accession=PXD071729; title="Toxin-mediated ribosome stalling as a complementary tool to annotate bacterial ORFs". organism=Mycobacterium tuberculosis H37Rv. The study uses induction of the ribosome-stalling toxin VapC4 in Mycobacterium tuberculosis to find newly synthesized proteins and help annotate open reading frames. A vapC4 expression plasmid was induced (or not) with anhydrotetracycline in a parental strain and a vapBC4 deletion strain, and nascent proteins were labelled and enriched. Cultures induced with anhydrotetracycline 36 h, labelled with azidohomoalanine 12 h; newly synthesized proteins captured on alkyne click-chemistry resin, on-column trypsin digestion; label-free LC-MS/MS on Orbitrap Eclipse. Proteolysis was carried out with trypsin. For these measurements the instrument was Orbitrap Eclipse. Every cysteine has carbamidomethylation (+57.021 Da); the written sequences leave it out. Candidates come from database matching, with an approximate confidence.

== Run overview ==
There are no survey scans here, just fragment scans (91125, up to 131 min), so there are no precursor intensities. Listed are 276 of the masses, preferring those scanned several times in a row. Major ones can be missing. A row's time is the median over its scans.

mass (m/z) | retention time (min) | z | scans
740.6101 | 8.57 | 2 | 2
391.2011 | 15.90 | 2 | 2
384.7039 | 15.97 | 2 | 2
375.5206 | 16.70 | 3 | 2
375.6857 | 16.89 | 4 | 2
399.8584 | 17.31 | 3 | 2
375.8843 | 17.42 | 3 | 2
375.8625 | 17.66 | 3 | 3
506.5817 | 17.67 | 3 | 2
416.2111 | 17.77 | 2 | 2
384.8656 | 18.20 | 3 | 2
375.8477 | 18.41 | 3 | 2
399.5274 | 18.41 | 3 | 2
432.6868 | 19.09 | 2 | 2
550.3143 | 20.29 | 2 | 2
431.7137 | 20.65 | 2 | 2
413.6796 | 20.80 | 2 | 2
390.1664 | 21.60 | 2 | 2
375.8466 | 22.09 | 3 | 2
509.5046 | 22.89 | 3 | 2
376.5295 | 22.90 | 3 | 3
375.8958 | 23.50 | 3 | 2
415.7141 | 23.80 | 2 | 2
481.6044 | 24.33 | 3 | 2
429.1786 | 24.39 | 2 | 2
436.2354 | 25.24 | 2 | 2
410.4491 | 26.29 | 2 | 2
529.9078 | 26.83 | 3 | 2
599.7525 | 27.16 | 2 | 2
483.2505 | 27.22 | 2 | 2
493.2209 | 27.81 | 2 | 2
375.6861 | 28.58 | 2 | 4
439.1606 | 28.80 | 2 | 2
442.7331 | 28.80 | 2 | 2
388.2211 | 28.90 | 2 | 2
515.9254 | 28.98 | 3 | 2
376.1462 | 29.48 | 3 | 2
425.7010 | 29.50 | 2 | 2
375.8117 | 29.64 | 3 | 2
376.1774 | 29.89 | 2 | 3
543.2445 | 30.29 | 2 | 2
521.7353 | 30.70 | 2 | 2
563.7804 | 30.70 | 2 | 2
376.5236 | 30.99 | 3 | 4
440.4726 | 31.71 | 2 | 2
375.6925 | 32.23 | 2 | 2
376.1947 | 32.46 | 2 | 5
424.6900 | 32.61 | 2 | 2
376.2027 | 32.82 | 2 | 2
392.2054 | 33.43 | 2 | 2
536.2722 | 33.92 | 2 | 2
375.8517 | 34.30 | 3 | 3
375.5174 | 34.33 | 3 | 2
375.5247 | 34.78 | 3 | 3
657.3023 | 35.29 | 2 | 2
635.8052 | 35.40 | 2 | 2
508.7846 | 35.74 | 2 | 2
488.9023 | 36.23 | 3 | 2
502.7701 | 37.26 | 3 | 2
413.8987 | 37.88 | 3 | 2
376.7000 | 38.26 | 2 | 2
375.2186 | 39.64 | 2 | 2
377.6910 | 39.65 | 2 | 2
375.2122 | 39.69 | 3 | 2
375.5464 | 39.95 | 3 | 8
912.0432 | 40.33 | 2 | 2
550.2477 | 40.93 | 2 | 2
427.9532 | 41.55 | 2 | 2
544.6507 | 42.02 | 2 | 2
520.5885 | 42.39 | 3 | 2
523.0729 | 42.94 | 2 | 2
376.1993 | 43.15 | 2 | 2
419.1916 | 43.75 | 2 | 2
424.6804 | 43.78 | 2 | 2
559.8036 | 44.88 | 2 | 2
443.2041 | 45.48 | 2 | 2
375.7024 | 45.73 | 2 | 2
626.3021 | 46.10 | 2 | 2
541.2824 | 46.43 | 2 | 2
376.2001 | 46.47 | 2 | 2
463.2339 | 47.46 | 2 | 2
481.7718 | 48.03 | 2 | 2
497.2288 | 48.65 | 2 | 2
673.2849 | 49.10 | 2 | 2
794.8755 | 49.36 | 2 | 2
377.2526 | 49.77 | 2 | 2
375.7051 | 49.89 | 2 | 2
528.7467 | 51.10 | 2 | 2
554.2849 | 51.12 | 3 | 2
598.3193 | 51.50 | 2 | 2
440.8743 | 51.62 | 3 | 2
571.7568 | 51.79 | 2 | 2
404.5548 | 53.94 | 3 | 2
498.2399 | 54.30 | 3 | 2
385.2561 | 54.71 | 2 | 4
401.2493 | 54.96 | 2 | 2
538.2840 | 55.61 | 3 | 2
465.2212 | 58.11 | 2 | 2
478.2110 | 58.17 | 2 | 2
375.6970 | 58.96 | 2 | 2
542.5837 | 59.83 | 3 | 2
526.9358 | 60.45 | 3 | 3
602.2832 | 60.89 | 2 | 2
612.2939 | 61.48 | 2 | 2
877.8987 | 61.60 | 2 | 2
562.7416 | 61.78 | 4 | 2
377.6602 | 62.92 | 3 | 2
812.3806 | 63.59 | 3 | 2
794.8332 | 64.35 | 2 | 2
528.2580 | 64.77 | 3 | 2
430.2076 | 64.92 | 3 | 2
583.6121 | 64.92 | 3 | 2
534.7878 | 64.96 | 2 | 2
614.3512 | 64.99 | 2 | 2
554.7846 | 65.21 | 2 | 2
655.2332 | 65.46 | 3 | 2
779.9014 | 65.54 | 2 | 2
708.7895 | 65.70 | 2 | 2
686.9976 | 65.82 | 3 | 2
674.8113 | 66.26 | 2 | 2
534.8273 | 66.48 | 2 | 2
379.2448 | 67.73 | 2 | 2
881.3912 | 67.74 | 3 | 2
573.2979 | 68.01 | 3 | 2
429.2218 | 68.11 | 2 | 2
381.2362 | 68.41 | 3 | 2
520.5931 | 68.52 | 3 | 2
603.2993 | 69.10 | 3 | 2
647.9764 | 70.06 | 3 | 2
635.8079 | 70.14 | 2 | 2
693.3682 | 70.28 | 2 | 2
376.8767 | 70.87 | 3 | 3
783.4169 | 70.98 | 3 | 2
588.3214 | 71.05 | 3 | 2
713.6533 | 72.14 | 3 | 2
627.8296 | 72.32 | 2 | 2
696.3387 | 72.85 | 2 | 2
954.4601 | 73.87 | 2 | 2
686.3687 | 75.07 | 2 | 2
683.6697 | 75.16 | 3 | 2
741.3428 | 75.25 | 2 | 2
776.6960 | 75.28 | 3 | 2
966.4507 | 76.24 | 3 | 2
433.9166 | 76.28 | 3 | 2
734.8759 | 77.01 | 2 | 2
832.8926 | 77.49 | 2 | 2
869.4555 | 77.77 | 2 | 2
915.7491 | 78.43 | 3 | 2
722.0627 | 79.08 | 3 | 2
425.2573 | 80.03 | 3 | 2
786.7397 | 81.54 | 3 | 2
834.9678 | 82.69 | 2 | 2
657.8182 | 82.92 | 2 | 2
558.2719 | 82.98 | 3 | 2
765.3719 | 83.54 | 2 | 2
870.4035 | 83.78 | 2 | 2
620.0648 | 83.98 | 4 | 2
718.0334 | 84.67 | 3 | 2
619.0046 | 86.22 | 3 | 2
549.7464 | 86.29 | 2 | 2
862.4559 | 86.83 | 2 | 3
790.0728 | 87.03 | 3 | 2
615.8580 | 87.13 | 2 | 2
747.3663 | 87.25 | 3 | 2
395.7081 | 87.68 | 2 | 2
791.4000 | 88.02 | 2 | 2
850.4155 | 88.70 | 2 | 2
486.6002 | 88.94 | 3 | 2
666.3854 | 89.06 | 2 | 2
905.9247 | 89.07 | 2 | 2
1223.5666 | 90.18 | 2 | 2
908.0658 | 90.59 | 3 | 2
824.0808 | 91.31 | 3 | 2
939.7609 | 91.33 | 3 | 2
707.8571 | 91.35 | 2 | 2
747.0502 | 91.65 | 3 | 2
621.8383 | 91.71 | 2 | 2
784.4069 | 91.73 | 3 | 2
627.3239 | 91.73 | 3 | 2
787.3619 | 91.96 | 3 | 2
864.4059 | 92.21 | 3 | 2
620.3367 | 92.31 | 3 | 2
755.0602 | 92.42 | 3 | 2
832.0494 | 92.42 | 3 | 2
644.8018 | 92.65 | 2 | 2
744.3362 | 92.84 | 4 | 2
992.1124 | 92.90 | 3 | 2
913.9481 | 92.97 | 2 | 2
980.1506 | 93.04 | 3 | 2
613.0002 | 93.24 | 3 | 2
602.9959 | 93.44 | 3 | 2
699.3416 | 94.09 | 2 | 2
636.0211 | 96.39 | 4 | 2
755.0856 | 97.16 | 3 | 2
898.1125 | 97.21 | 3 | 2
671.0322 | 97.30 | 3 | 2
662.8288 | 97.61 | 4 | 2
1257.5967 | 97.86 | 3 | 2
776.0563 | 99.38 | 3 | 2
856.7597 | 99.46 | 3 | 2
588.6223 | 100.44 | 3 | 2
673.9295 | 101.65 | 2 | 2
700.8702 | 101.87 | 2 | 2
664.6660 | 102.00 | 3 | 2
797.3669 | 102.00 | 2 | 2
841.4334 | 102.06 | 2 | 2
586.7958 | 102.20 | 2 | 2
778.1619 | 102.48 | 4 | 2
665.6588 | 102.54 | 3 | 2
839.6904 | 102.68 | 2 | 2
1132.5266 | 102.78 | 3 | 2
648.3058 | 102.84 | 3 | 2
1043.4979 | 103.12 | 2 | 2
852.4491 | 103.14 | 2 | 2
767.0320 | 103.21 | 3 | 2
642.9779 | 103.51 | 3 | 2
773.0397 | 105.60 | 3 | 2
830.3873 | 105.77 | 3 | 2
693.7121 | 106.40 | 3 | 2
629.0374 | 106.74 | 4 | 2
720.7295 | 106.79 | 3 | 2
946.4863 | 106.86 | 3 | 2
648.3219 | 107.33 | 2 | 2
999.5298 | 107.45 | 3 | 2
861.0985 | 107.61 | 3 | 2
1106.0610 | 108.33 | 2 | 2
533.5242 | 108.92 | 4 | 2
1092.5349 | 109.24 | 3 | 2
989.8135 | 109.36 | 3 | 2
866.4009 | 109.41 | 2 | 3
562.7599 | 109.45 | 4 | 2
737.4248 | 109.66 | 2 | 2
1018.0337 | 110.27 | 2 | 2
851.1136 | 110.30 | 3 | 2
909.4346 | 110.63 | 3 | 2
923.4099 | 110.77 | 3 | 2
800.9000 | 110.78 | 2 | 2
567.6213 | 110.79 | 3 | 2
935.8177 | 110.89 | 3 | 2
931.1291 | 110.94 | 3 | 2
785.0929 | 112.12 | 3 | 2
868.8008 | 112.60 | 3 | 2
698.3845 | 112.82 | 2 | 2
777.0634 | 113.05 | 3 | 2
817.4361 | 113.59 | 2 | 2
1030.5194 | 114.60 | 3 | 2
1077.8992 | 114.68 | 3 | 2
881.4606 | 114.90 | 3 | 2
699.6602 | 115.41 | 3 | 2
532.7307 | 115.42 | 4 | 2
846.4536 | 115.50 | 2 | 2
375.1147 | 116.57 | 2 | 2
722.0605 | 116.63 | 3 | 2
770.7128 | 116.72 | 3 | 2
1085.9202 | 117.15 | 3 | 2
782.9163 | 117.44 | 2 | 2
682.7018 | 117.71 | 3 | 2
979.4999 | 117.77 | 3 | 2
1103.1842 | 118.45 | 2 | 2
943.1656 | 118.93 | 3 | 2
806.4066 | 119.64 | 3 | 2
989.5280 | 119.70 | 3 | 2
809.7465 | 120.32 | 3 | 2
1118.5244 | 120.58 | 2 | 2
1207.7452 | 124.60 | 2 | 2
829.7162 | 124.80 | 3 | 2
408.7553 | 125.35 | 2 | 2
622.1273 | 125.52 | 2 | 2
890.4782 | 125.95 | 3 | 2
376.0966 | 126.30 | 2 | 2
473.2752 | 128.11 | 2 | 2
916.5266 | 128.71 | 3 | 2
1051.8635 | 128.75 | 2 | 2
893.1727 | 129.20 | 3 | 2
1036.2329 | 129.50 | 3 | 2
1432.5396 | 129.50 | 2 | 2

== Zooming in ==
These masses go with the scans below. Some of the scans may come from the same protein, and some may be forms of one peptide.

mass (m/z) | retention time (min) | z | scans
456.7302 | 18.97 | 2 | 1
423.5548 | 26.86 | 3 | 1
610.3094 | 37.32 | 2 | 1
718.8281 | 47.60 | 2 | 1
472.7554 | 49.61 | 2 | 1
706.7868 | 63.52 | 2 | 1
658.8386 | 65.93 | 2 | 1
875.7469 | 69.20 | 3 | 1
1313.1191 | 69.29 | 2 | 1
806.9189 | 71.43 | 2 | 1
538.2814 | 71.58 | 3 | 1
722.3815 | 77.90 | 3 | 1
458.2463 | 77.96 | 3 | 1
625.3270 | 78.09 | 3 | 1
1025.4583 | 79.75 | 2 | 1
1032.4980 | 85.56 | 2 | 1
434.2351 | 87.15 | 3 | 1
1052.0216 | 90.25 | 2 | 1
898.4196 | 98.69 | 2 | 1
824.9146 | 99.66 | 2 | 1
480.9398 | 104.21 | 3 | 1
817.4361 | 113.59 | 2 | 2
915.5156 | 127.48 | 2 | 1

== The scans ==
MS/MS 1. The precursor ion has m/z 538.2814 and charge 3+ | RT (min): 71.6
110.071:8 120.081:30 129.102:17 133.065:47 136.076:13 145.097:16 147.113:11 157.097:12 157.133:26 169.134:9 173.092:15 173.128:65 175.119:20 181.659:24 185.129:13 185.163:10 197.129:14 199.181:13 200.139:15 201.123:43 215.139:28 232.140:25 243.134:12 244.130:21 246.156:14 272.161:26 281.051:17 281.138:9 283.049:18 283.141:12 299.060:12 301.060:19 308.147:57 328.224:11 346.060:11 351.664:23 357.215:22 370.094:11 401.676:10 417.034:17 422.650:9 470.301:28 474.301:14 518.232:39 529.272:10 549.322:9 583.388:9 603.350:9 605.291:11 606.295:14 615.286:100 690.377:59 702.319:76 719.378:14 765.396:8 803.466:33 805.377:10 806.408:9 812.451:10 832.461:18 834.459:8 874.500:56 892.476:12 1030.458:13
Match: TAAILIGDGVSPGNDGR
ID confidence: firm
From: Alanine--tRNA ligase (alaS, P9WFW7)
Annotation:
- a2, 145.097
- b2, 173.092
- y1, 175.119
- y2, 232.140
- b3, 244.130
- y6++, 308.147
- y7++, 351.664
- b4, 357.215
- b5, 470.301
- y5, 518.232
- b6, 583.388
- y6, 615.286
- y7, 702.319
- b9, 812.451
- y11, 1030.458
Apparently also in the isolation window: SLALSEVTVR/2 at m/z 537.81, with b2 201.123, b3 272.161, y4 474.301, y5 603.350, y6 690.377, y7 803.466, y8 874.500

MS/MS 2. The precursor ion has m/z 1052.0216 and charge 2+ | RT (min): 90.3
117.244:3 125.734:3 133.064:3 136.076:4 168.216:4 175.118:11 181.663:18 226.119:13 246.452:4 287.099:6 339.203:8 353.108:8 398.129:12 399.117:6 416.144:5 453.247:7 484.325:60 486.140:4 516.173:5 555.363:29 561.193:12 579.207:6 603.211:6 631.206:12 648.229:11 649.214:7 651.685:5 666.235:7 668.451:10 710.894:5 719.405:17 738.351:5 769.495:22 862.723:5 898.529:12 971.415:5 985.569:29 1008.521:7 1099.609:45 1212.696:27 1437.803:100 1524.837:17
Match: EDGNYSPQLNSETLAPVLR
ID confidence: firm
From: Myo-inositol-1-phosphate synthase (ino1, A0A0U0QZL1)
Annotation:
- Y immonium, 136.076
- y1, 175.118
- internal PQ, 226.119
- internal DGN, 287.099
- internal PQL, 339.203
- b4-H2O, 398.129
- b4-NH3, 399.117
- b4, 416.144
- internal PQLN, 453.247
- y4, 484.325
- y5, 555.363
- b5-H2O, 561.193
- b5, 579.207
- b6-H2O, 648.229
- b6-NH3, 649.214
- b6, 666.235
- y6, 668.451
- y13-NH3++, 710.894
- y13++, 719.405
- y7, 769.495
- y8, 898.529
- y9, 985.569
- y10, 1099.609
- y11, 1212.696
- y13, 1437.803
- y14, 1524.837

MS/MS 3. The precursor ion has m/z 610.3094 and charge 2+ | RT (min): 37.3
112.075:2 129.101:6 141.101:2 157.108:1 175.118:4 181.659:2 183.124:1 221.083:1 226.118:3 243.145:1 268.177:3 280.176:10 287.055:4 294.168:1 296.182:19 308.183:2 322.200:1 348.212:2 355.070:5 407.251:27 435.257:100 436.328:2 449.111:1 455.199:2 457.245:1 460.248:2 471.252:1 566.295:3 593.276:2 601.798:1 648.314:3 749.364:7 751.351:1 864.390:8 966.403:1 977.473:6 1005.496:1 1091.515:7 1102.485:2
Match: KNIDTGMGVER
ID confidence: firm
From: Alanine--tRNA ligase (alaS, P9WFW7)
Annotation:
- y1-H2O, 157.108
- y1, 175.118
- b2-NH3, 226.118
- b2, 243.145
- y4, 460.248
- b4, 471.252
- p-NH3++, 601.798
- y6, 648.314
- y7, 749.364
- y8, 864.390
- y9, 977.473
- y10, 1091.515

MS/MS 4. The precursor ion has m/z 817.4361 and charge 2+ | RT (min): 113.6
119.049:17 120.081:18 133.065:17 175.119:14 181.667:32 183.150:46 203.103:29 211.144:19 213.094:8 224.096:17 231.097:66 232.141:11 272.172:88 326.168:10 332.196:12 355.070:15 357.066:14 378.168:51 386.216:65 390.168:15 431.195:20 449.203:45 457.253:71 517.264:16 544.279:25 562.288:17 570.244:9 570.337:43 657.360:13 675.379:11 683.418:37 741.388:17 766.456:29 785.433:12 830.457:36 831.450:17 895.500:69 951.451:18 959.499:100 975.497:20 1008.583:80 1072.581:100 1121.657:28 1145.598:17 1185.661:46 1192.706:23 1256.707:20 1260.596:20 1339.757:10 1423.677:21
Match: TEFALLEM[Oxidation]LIANPR
ID confidence: firm
From: Response regulator MprA (mprA, P9WGM9)
Annotation:
- F immonium, 120.081
- y1, 175.119
- a2, 203.103
- b2, 231.097
- y2, 272.172
- internal FAL, 332.196
- b3, 378.168
- y3, 386.216
- internal LEM[Oxidation], 390.168
- b4-H2O, 431.195
- b4, 449.203
- y4, 457.253
- b5-H2O, 544.279
- b5, 562.288
- y5, 570.337
- b6-H2O, 657.360
- b6, 675.379
- y6, 683.418
- y7-CH4SO, 766.456
- p-CH4SO++, 785.433
- y7, 830.457
- y8-CH4SO, 895.500
- b8, 951.451
- y8, 959.499
- y9-CH4SO, 1008.583
- y9, 1072.581
- y10, 1185.661
- y11-CH4SO, 1192.706
- y11, 1256.707

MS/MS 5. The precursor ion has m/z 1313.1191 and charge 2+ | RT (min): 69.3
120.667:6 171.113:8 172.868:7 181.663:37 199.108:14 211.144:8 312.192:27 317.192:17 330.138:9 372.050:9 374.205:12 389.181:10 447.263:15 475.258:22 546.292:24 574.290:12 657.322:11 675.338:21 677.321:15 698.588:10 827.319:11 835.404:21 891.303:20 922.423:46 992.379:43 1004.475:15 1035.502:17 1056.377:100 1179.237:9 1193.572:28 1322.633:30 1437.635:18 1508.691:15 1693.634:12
Match: TPLYAESGGQIADEGTISGTGSSEAAR
ID confidence: firm
From: Alanine--tRNA ligase (alaS, P9WFW7)
Annotation:
- a2, 171.113
- b2, 199.108
- internal PL, 211.144
- b3, 312.192
- y3, 317.192
- internal SGGQ, 330.138
- internal PLY, 374.205
- a4, 447.263
- b4, 475.258
- b5, 546.292
- internal PLYAE, 574.290
- b6-H2O, 657.322
- b6, 675.338
- y7, 677.321
- y9, 835.404
- y10, 922.423
- b10, 1004.475
- y11, 1035.502
- y13, 1193.572
- y14, 1322.633
- y15, 1437.635
- y16, 1508.691

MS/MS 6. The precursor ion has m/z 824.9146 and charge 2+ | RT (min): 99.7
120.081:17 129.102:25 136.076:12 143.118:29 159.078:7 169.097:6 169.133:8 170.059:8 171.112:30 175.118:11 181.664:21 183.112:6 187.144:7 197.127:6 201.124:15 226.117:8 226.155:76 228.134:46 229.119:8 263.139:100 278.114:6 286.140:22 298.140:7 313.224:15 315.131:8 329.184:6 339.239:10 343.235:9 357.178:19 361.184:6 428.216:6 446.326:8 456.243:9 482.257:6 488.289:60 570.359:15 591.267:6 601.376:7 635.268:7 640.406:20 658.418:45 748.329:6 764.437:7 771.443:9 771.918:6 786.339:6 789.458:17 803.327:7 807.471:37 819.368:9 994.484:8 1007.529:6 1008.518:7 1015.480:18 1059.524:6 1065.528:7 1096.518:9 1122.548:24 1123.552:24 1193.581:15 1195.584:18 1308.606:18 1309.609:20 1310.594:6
Match: VAGLDAGADDYLPKPF
ID confidence: firm
From: Response regulator MprA (mprA, P9WGM9)
Annotation:
- F immonium, 120.081
- Y immonium, 136.076
- a2, 143.118
- b2, 171.112
- b3, 228.134
- y2, 263.139
- internal GLD, 286.140
- internal DAGA, 315.131
- internal LPK, 339.239
- internal AGLD, 357.178
- b5, 456.243
- y4, 488.289
- y5, 601.376
- y6, 764.437
- y8, 994.484
- y9, 1065.528
- y10, 1122.548
- y10 iso1, 1123.552
- y11, 1193.581
- y12, 1308.606
- y12 iso1, 1309.609

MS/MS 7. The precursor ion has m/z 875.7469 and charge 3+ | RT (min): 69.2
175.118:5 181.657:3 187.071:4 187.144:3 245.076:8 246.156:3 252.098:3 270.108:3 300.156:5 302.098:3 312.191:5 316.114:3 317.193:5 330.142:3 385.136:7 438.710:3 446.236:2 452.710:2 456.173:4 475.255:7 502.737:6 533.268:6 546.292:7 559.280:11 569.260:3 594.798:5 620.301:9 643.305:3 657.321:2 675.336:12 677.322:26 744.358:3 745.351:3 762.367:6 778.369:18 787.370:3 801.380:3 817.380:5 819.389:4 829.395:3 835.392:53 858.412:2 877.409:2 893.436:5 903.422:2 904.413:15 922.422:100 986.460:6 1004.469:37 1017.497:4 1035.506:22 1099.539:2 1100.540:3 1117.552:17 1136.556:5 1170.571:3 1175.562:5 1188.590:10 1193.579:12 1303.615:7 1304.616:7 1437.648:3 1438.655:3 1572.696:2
The same neutral mass as scan 5, at another charge and at about the same time. Shared peaks include that scan's b10, y3, y7, y9, y10, y11, y13 and y15.
Match: TPLYAESGGQIADEGTISGTGSSEAAR
ID confidence: firm
From: Alanine--tRNA ligase (alaS, P9WFW7)
Annotation:
- y1, 175.118
- internal AD, 187.071
- internal DE, 245.076
- y2, 246.156
- internal IAD, 300.156
- internal DEG, 302.098
- b3, 312.191
- internal ADE, 316.114
- y3, 317.193
- internal SGGQ, 330.142
- y4, 446.236
- y10-H2O++, 452.710
- b4, 475.255
- y5, 533.268
- b5, 546.292
- y6, 620.301
- b6-H2O, 657.321
- b6, 675.336
- y7, 677.322
- b7-H2O, 744.358
- b7, 762.367
- y8, 778.369
- b8-H2O, 801.380
- y9-H2O, 817.380
- b8, 819.389
- y9, 835.392
- y10-H2O, 904.413
- y10, 922.422
- b10-H2O, 986.460
- b10, 1004.469
- y11-H2O, 1017.497
- y11, 1035.506
- b11-H2O, 1099.539
- b11-H2O iso1, 1100.540
- b11, 1117.552
- y12, 1136.556
- b12-H2O, 1170.571
- y13-H2O, 1175.562
- b12, 1188.590
- y13, 1193.579
- b13, 1303.615
- y14-H2O, 1304.616
- y15, 1437.648
- y15 iso1, 1438.655

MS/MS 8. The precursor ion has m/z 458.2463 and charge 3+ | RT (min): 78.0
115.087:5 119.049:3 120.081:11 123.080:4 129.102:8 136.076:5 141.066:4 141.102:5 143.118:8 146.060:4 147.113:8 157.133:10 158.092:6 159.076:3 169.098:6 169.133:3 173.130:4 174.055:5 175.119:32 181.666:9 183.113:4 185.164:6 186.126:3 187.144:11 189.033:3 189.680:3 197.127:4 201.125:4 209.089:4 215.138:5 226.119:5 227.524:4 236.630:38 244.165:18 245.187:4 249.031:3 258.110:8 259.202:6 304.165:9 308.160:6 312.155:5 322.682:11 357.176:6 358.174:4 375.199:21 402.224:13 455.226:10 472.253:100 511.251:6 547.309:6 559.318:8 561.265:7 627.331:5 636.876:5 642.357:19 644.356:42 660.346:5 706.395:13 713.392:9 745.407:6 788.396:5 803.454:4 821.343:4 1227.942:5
Match: LW[Trp->Kynurenin]QEVAGLPAER
ID confidence: good
From: Alanine--tRNA ligase (alaS, P9WFW7)
Annotation:
- internal PA-CO, 141.102
- y1-NH3, 158.092
- internal PA, 169.098
- y1, 175.119
- y4++, 236.630
- internal QE, 258.110
- b2, 304.165
- internal QEV, 357.176
- y3-NH3, 358.174
- y3, 375.199
- y4-NH3, 455.226
- y4, 472.253
- b4, 561.265
- y6, 642.357
- b5, 660.346
- y7, 713.392
- b7, 788.396

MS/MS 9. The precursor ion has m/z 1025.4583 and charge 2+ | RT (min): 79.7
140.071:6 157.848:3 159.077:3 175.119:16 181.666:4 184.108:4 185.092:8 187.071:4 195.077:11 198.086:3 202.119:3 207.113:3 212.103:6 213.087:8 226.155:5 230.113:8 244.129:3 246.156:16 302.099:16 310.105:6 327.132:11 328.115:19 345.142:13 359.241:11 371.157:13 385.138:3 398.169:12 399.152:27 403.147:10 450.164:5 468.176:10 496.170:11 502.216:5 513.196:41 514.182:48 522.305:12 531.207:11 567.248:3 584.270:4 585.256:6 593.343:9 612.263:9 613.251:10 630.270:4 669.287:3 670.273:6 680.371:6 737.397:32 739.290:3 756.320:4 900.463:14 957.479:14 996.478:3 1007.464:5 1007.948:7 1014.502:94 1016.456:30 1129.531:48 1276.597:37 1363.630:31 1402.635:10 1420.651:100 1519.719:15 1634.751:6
Match: QTDADVGSFDGGYGSAYLAR
ID confidence: firm
From: 1,4-dihydroxy-2-naphthoyl-CoA synthase (menB, P9WNP5)
Annotation:
- internal SA, 159.077
- y1, 175.119
- internal DA, 187.071
- a2, 202.119
- b2-H2O, 212.103
- b2-NH3, 213.087
- b2, 230.113
- internal VGS, 244.129
- y2, 246.156
- internal DAD, 302.099
- b3-H2O, 327.132
- b3-NH3, 328.115
- b3, 345.142
- y3, 359.241
- b4-H2O, 398.169
- b4-NH3, 399.152
- internal TDAD, 403.147
- b5-H2O, 513.196
- b5-NH3, 514.182
- y4, 522.305
- b5, 531.207
- y5, 593.343
- b6-H2O, 612.263
- b6-NH3, 613.251
- b6, 630.270
- b7-H2O, 669.287
- b7-NH3, 670.273
- y6, 680.371
- y7, 737.397
- b8-H2O, 756.320
- y8, 900.463
- y9, 957.479
- y10, 1014.502
- p-H2O++, 1016.456
- y11, 1129.531
- y12, 1276.597
- y13, 1363.630
- y14-H2O, 1402.635
- y14, 1420.651
- y15, 1519.719
- y16, 1634.751

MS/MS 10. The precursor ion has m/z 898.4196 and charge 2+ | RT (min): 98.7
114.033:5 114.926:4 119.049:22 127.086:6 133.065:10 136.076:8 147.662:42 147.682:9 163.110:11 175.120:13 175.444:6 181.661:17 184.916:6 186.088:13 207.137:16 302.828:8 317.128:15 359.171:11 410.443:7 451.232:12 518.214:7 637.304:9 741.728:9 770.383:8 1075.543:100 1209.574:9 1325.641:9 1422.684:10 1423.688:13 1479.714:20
Match: NAMGPSYPELVADFER
ID confidence: firm
From: Alanine--tRNA ligase (alaS, P9WFW7)
Annotation:
- Y immonium, 136.076
- y1, 175.120
- b2, 186.088
- b3, 317.128
- y3, 451.232
- y9, 1075.543
- y11, 1325.641
- y12, 1422.684
- y12 iso1, 1423.688
- y13, 1479.714

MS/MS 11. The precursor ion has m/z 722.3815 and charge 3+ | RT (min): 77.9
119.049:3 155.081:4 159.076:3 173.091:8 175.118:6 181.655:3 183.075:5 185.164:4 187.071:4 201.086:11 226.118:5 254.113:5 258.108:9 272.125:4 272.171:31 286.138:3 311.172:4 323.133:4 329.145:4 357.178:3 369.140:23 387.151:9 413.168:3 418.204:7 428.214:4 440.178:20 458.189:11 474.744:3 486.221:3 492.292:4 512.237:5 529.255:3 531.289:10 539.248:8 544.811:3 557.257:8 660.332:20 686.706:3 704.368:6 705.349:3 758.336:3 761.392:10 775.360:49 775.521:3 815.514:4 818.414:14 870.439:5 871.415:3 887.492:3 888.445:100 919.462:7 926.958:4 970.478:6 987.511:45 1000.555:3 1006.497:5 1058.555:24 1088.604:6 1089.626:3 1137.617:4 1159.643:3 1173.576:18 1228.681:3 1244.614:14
Match: ALLGHPLISADASTGGGSNALSR
ID confidence: good
From: PE family protein PE12 (PE12, L7N693)
Annotation:
- y1, 175.118
- b5, 492.292
- b11++, 544.811
- y7, 704.368
- y8, 761.392
- b8, 815.514
- y9, 818.414
- y10, 919.462
- b22-NH3++, 987.511
- y11, 1006.497
- b11, 1088.604
- b12, 1159.643
- b13-H2O, 1228.681
Apparently also in the isolation window: EAADAVLDEINER/2 at m/z 722.85, with b2 201.086, b3 272.125, b4 387.151, y3 418.204, b5 458.189, y4 531.289, b6 557.257, y5 660.332, y6 775.360, y7 888.445, y9 1058.555, y10 1173.576, y11 1244.614

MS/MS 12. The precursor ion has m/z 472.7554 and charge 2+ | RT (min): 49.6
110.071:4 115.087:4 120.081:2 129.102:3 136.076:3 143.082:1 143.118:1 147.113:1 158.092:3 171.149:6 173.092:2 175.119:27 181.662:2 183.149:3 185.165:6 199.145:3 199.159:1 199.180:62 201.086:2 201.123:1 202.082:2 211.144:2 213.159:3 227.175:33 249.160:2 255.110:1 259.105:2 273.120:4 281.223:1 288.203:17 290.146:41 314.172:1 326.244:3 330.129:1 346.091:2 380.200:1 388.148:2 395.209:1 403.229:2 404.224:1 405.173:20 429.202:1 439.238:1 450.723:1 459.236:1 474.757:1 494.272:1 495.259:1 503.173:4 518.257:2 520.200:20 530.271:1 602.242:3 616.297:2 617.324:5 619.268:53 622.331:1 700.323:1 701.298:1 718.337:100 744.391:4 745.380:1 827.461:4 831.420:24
Match: ILVVDDDR
ID confidence: firm
From: Response regulator MprA (mprA, P9WGM9)
Annotation:
- y1-NH3, 158.092
- internal VV-CO, 171.149
- y1, 175.119
- internal LV-CO, 185.165
- internal VV, 199.145
- a2, 199.180
- internal LV, 213.159
- b2, 227.175
- y2-NH3, 273.120
- y2, 290.146
- internal VVD, 314.172
- b3, 326.244
- internal VDD, 330.129
- internal DDD, 346.091
- y3-NH3, 388.148
- y3, 405.173
- y4-NH3, 503.173
- y4, 520.200
- y5-NH3, 602.242
- y5, 619.268
- y6-H2O, 700.323
- y6, 718.337
- y7, 831.420

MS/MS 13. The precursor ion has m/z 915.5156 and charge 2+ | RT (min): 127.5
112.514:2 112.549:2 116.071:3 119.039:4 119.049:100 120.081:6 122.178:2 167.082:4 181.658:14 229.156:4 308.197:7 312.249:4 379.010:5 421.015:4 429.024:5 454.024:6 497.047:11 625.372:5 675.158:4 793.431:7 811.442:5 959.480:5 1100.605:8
Match: GFLPPLPPISPPGFPSLP
ID confidence: tentative
From: PE family protein PE12 (PE12, L7N693), if the peptide is right
Annotation:
- y1, 116.071
- F immonium, 120.081
- y2, 229.156
- b6, 625.372
- y8-H2O, 793.431
- y8, 811.442

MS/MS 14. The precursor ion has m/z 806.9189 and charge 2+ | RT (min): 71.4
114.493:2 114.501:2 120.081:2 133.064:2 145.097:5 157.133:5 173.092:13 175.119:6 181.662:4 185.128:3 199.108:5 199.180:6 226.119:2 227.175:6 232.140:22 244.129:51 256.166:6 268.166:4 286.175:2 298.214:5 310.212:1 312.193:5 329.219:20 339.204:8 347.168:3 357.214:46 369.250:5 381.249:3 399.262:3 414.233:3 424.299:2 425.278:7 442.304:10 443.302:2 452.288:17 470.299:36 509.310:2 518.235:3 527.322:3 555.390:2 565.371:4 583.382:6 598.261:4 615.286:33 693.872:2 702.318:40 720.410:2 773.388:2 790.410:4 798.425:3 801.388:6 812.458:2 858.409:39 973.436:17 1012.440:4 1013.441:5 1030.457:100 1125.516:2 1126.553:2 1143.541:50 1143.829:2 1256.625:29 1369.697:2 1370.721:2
Same neutral mass as scan 1, in a different charge state and at about the same time. Shared peaks include scan 1's b6, b9, y1, y2, y5, y6, y7 and y11.
Match: TAAILIGDGVSPGNDGR
ID confidence: firm
From: Alanine--tRNA ligase (alaS, P9WFW7)
Annotation:
- a2, 145.097
- internal AI-CO, 157.133
- b2, 173.092
- y1, 175.119
- internal AI, 185.128
- internal IL-CO, 199.180
- b3-H2O, 226.119
- internal IL, 227.175
- y2, 232.140
- b3, 244.129
- internal AAI, 256.166
- internal AIL, 298.214
- a4, 329.219
- b4-H2O, 339.204
- y3, 347.168
- b4, 357.214
- internal AAIL, 369.250
- a5, 442.304
- b5-H2O, 452.288
- b5, 470.299
- y5, 518.235
- a6, 555.390
- b6-H2O, 565.371
- b6, 583.382
- y6-NH3, 598.261
- y6, 615.286
- y7, 702.318
- y8, 801.388
- b9, 812.458
- y9, 858.409
- y10, 973.436
- y11-H2O, 1012.440
- y11-H2O iso1, 1013.441
- y11, 1030.457
- y12, 1143.541
- y13, 1256.625

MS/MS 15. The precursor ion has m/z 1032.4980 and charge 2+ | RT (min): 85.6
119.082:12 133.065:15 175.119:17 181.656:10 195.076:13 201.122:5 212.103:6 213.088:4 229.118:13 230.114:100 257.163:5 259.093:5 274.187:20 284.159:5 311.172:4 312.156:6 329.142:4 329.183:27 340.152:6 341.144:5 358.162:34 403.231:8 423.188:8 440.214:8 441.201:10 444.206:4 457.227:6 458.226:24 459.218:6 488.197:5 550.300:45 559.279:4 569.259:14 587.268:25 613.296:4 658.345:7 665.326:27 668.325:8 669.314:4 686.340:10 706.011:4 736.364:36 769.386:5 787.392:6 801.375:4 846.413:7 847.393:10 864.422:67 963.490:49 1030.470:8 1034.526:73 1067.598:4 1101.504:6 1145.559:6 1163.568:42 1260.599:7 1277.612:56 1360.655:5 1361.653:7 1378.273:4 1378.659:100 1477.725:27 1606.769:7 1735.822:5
Match: TQVEEVTNEAVQADFEVR
ID confidence: firm
From: Alanine--tRNA ligase (alaS, P9WFW7)
Annotation:
- y1, 175.119
- internal VT, 201.122
- b2-H2O, 212.103
- b2-NH3, 213.088
- internal VE, 229.118
- b2, 230.114
- y2-NH3, 257.163
- internal EE, 259.093
- y2, 274.187
- b3-H2O, 311.172
- b3-NH3, 312.156
- b3, 329.183
- internal VEE-H2O, 340.152
- internal VEE, 358.162
- y3, 403.231
- b4-H2O, 440.214
- b4-NH3, 441.201
- internal EVTN, 444.206
- internal VEEV, 457.227
- b4, 458.226
- y4, 550.300
- b5-H2O, 569.259
- b5, 587.268
- a6, 658.345
- y5, 665.326
- b6-H2O, 668.325
- b6-NH3, 669.314
- b6, 686.340
- y6, 736.364
- b7, 787.392
- y7-H2O, 846.413
- y7-NH3, 847.393
- y7, 864.422
- y8, 963.490
- b9, 1030.470
- y9, 1034.526
- b10, 1101.504
- y10-H2O, 1145.559
- y10, 1163.568
- y11-NH3, 1260.599
- y11, 1277.612
- y12-H2O, 1360.655
- y12-H2O iso1, 1361.653
- y12, 1378.659
- y13, 1477.725
- y14, 1606.769
- y15, 1735.822

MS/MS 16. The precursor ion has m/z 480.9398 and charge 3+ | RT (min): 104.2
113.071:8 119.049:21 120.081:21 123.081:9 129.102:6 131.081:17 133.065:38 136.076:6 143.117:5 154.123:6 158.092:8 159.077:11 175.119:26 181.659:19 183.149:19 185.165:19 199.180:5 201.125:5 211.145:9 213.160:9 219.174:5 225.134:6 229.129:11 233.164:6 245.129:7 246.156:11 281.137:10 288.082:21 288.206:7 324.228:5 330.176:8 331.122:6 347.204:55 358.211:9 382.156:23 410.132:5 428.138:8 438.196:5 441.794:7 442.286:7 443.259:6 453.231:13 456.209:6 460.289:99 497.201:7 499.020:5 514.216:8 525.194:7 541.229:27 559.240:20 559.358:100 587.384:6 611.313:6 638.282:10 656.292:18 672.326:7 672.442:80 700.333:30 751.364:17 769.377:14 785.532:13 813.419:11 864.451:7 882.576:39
Match: GTGDDLPILVLTAR
ID confidence: firm
From: Response regulator MprA (mprA, P9WGM9)
Annotation:
- a2, 131.081
- y1-NH3, 158.092
- b2, 159.077
- y1, 175.119
- internal LP-CO, 183.149
- internal LV-CO, 185.165
- internal LP, 211.145
- internal LV, 213.160
- y2-NH3, 229.129
- y2, 246.156
- internal GDD, 288.082
- internal LPI, 324.228
- y3-NH3, 330.176
- b4, 331.122
- y3, 347.204
- b5-H2O, 428.138
- y8++, 441.794
- y4-NH3, 443.259
- y4, 460.289
- b6-H2O, 541.229
- b6, 559.240
- y5, 559.358
- b7-H2O, 638.282
- b7, 656.292
- y6, 672.442
- b8-H2O, 751.364
- b8, 769.377
- y7, 785.532
- b9-H2O, 864.451
- y8, 882.576

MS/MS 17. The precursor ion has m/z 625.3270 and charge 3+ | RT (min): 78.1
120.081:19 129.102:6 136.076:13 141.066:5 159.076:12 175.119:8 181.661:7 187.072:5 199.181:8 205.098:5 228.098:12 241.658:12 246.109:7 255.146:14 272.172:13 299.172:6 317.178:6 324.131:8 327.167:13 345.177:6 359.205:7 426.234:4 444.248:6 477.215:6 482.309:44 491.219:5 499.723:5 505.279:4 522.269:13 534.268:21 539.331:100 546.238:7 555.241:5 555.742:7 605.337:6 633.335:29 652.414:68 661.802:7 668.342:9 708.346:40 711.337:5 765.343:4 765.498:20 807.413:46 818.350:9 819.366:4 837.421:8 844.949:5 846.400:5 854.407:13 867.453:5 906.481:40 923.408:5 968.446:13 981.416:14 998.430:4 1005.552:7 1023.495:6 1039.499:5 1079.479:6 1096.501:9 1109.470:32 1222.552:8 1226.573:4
Match: GEGTTKEDYQILGPLPR
ID confidence: firm
From: Alanine--tRNA ligase (alaS, P9WFW7)
Annotation:
- Y immonium, 136.076
- a2, 159.076
- y1, 175.119
- b2, 187.072
- y4++, 241.658
- y2-NH3, 255.146
- y2, 272.172
- y4, 482.309
- y5, 539.331
- b10-H2O++, 546.238
- b10++, 555.241
- b10++ iso1, 555.742
- y6, 652.414
- y7, 765.498
- b8, 818.350
- b9, 981.416
- b10, 1109.470
- b11, 1222.552
Apparently also in the isolation window: TGSVVVWYSPR/2 at m/z 625.83, with b3 246.109, b4 345.177, y3 359.205, b5 444.248, y4 522.269, y5 708.346, y6 807.413, y7 906.481, y8 1005.552

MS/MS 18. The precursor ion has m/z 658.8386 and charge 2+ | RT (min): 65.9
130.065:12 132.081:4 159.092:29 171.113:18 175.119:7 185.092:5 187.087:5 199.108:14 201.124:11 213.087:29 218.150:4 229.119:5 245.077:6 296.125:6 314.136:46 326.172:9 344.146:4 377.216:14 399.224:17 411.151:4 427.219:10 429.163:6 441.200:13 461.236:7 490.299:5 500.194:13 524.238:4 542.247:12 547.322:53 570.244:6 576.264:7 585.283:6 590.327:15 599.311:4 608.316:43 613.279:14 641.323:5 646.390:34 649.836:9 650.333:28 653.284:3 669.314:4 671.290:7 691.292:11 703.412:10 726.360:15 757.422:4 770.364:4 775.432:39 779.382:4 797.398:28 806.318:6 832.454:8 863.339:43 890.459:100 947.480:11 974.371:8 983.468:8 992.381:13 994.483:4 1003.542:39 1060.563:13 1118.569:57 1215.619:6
Match: TPDIDEVGITTR
ID confidence: firm
From: Alanine--tRNA ligase (alaS, P9WFW7)
Annotation:
- a2, 171.113
- y1, 175.119
- internal PD-CO, 185.092
- b2, 199.108
- internal DI-CO, 201.124
- internal PD, 213.087
- internal DI, 229.119
- internal DE, 245.077
- b3-H2O, 296.125
- b3, 314.136
- internal PDI, 326.172
- internal DID, 344.146
- y3, 377.216
- a4, 399.224
- b4, 427.219
- internal PDID, 441.200
- y4, 490.299
- b5-H2O, 524.238
- b5, 542.247
- y5, 547.322
- internal PDIDE, 570.244
- y11-H2O++, 599.311
- y11++, 608.316
- y6, 646.390
- p-H2O++, 649.836
- b6-H2O, 653.284
- internal PDIDEV, 669.314
- b6, 671.290
- y7-H2O, 757.422
- b7, 770.364
- y7, 775.432
- y8, 890.459
- y9, 1003.542
- y10, 1118.569
- y11, 1215.619
Apparently also in the isolation window: TCTHILAWEGDDDNEAK/3 at m/z 658.95, with y2 218.150, y4 461.236, b4 500.194, y5 576.264, b5 613.279, y6 691.292, b6 726.360, b7 797.398, y7 806.318, y8 863.339, y9 992.381

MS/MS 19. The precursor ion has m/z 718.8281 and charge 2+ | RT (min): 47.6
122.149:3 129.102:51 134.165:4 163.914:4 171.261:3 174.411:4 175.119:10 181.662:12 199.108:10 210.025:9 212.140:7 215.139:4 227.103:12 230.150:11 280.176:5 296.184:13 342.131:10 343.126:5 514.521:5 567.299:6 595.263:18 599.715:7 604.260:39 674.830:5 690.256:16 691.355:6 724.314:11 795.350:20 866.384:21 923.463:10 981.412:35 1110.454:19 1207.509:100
Match: TKPEDAAESMAMR
ID confidence: firm
From: Response regulator MprA (mprA, P9WGM9)
Annotation:
- y1, 175.119
- internal PE-CO, 199.108
- b2-H2O, 212.140
- internal PE, 227.103
- b2, 230.150
- internal PED, 342.131
- y5, 595.263
- y11++, 604.260
- y6, 724.314
- y7, 795.350
- y8, 866.384
- y9, 981.412
- y10, 1110.454
- y11, 1207.509

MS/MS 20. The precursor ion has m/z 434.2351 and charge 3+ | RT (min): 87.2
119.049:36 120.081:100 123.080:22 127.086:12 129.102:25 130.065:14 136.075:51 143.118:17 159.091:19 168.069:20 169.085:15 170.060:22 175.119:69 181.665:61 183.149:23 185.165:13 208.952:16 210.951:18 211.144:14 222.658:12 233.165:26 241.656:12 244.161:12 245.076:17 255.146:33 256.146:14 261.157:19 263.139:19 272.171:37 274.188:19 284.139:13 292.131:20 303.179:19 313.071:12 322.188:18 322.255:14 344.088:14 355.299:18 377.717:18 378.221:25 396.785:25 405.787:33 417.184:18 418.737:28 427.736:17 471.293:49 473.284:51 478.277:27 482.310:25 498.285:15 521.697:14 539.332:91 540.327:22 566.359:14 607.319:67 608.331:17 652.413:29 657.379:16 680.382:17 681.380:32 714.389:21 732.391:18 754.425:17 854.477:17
Against scan 17, this peptide measures about 573.28 Da lighter. Recurring here: that scan's y1, y2, y4, y4++, y5 and y6. Moved by the same mass: that scan's b8 to 245.076 (b2 here).
Match: EDYQILGPLPR
ID confidence: firm
From: Alanine--tRNA ligase (alaS, P9WFW7)
Annotation:
- Y immonium, 136.075
- y1, 175.119
- y4++, 241.656
- b2, 245.076
- y2-NH3, 255.146
- y2, 272.171
- y4, 482.310
- y5, 539.332
- y6, 652.413

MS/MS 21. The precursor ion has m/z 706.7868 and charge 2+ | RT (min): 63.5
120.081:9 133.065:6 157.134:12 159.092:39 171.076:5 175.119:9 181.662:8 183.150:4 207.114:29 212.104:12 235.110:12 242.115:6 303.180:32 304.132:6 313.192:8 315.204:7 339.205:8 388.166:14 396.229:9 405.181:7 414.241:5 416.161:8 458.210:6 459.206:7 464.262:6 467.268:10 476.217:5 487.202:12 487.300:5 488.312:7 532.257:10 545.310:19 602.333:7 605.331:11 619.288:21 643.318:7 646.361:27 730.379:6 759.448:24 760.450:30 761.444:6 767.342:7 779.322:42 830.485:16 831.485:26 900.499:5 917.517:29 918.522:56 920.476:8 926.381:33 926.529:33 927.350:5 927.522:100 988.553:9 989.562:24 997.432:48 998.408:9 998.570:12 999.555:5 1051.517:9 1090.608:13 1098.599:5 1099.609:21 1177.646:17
Match: DGGWAFCSGGDQR
ID confidence: firm
From: 1,4-dihydroxy-2-naphthoyl-CoA synthase (menB, P9WNP5)
Annotation:
- F immonium, 120.081
- W immonium, 159.092
- y1, 175.119
- y2, 303.180
- a4, 388.166
- b4, 416.161
- y4-NH3, 458.210
- a5, 459.206
- b5, 487.202
- y5, 532.257
- y6, 619.288
- y7, 779.322
- y8, 926.381
- y9, 997.432

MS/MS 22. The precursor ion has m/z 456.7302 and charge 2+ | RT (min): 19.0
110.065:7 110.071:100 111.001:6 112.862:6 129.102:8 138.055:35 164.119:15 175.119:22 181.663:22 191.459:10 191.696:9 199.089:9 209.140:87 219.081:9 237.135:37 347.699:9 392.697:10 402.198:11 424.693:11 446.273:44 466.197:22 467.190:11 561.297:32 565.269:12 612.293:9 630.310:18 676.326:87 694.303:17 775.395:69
Match: HVDDATVR
ID confidence: firm
From: 1,4-dihydroxy-2-naphthoyl-CoA synthase (menB, P9WNP5)
Annotation:
- H immonium, 110.071
- y1, 175.119
- a2, 209.140
- b2, 237.135
- y4, 446.273
- b4, 467.190
- y5, 561.297
- y6, 676.326
- y7, 775.395

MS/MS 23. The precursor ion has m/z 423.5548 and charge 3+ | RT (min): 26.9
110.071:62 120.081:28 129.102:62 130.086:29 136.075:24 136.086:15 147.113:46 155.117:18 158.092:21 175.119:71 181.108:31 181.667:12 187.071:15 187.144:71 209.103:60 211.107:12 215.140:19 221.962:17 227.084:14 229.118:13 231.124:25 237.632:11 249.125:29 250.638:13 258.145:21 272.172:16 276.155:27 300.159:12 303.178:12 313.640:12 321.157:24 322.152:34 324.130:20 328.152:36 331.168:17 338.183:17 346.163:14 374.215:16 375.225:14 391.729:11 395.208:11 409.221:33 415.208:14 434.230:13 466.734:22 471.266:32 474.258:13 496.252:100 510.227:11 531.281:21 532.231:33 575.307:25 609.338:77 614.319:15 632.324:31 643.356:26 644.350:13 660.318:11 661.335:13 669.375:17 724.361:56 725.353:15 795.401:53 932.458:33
Match: KHAHADLSAYR
ID confidence: firm
From: Alanine--tRNA ligase (alaS, P9WFW7)
Annotation:
- H immonium, 110.071
- Y immonium, 136.075
- y1-NH3, 158.092
- y1, 175.119
- b4-NH3++, 229.118
- b4++, 237.632
- y2-NH3, 321.157
- b6-NH3++, 322.152
- internal HAD, 324.130
- y2, 338.183
- internal HAH, 346.163
- y3, 409.221
- y8++, 466.734
- b4, 474.258
- y4, 496.252
- y5, 609.338
- a6, 632.324
- b6, 660.318
- y6, 724.361
- y7, 795.401
- y8, 932.458

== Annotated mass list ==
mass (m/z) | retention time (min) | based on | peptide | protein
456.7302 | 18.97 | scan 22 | HVDDATVR | menB
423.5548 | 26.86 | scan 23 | KHAHADLSAYR | alaS
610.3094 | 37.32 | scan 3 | KNIDTGMGVER | alaS
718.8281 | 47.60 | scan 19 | TKPEDAAESMAMR | mprA
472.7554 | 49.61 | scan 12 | ILVVDDDR | mprA
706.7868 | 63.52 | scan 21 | DGGWAFCSGGDQR | menB
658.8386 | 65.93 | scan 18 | TPDIDEVGITTR | alaS
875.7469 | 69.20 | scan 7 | TPLYAESGGQIADEGTISGTGSSEAAR | alaS
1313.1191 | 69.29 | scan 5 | TPLYAESGGQIADEGTISGTGSSEAAR | alaS
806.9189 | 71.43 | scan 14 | TAAILIGDGVSPGNDGR | alaS
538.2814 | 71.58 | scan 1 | TAAILIGDGVSPGNDGR | alaS
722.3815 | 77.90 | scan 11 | ALLGHPLISADASTGGGSNALSR | PE12
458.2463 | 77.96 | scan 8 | LW[Trp->Kynurenin]QEVAGLPAER | alaS
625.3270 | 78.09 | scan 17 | GEGTTKEDYQILGPLPR | alaS
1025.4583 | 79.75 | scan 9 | QTDADVGSFDGGYGSAYLAR | menB
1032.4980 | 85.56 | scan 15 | TQVEEVTNEAVQADFEVR | alaS
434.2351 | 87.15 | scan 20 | EDYQILGPLPR | alaS
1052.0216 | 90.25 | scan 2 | EDGNYSPQLNSETLAPVLR | ino1
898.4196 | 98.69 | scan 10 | NAMGPSYPELVADFER | alaS
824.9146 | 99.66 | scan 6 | VAGLDAGADDYLPKPF | mprA
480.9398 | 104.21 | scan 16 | GTGDDLPILVLTAR | mprA
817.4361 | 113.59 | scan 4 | TEFALLEM[Oxidation]LIANPR | mprA
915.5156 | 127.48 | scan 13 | GFLPPLPPISPPGFPSLP (uncertain) | PE12, if the peptide is right

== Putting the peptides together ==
- Scans 1, 3, 5, 7, 8, 10, 14, 15, 17, 18, 20 and 23: 10 peptides of Alanine--tRNA ligase (alaS, P9WFW7). These scans cover residues 68-79, 138-149, 209-236, 288-304, 338-353, 445-455, 511-537 and 630-647 of its 904 residues.
- Scans 4, 6, 12, 16 and 19: 5 peptides of Response regulator MprA (mprA, P9WGM9). These scans cover residues 5-12, 70-83, 90-105, 121-133 and 158-171 of its 230 residues.
- Scans 9, 21 and 22: 3 peptides of 1,4-dihydroxy-2-naphthoyl-CoA synthase (menB, P9WNP5). These scans cover residues 42-49, 96-108 and 183-202 of its 314 residues.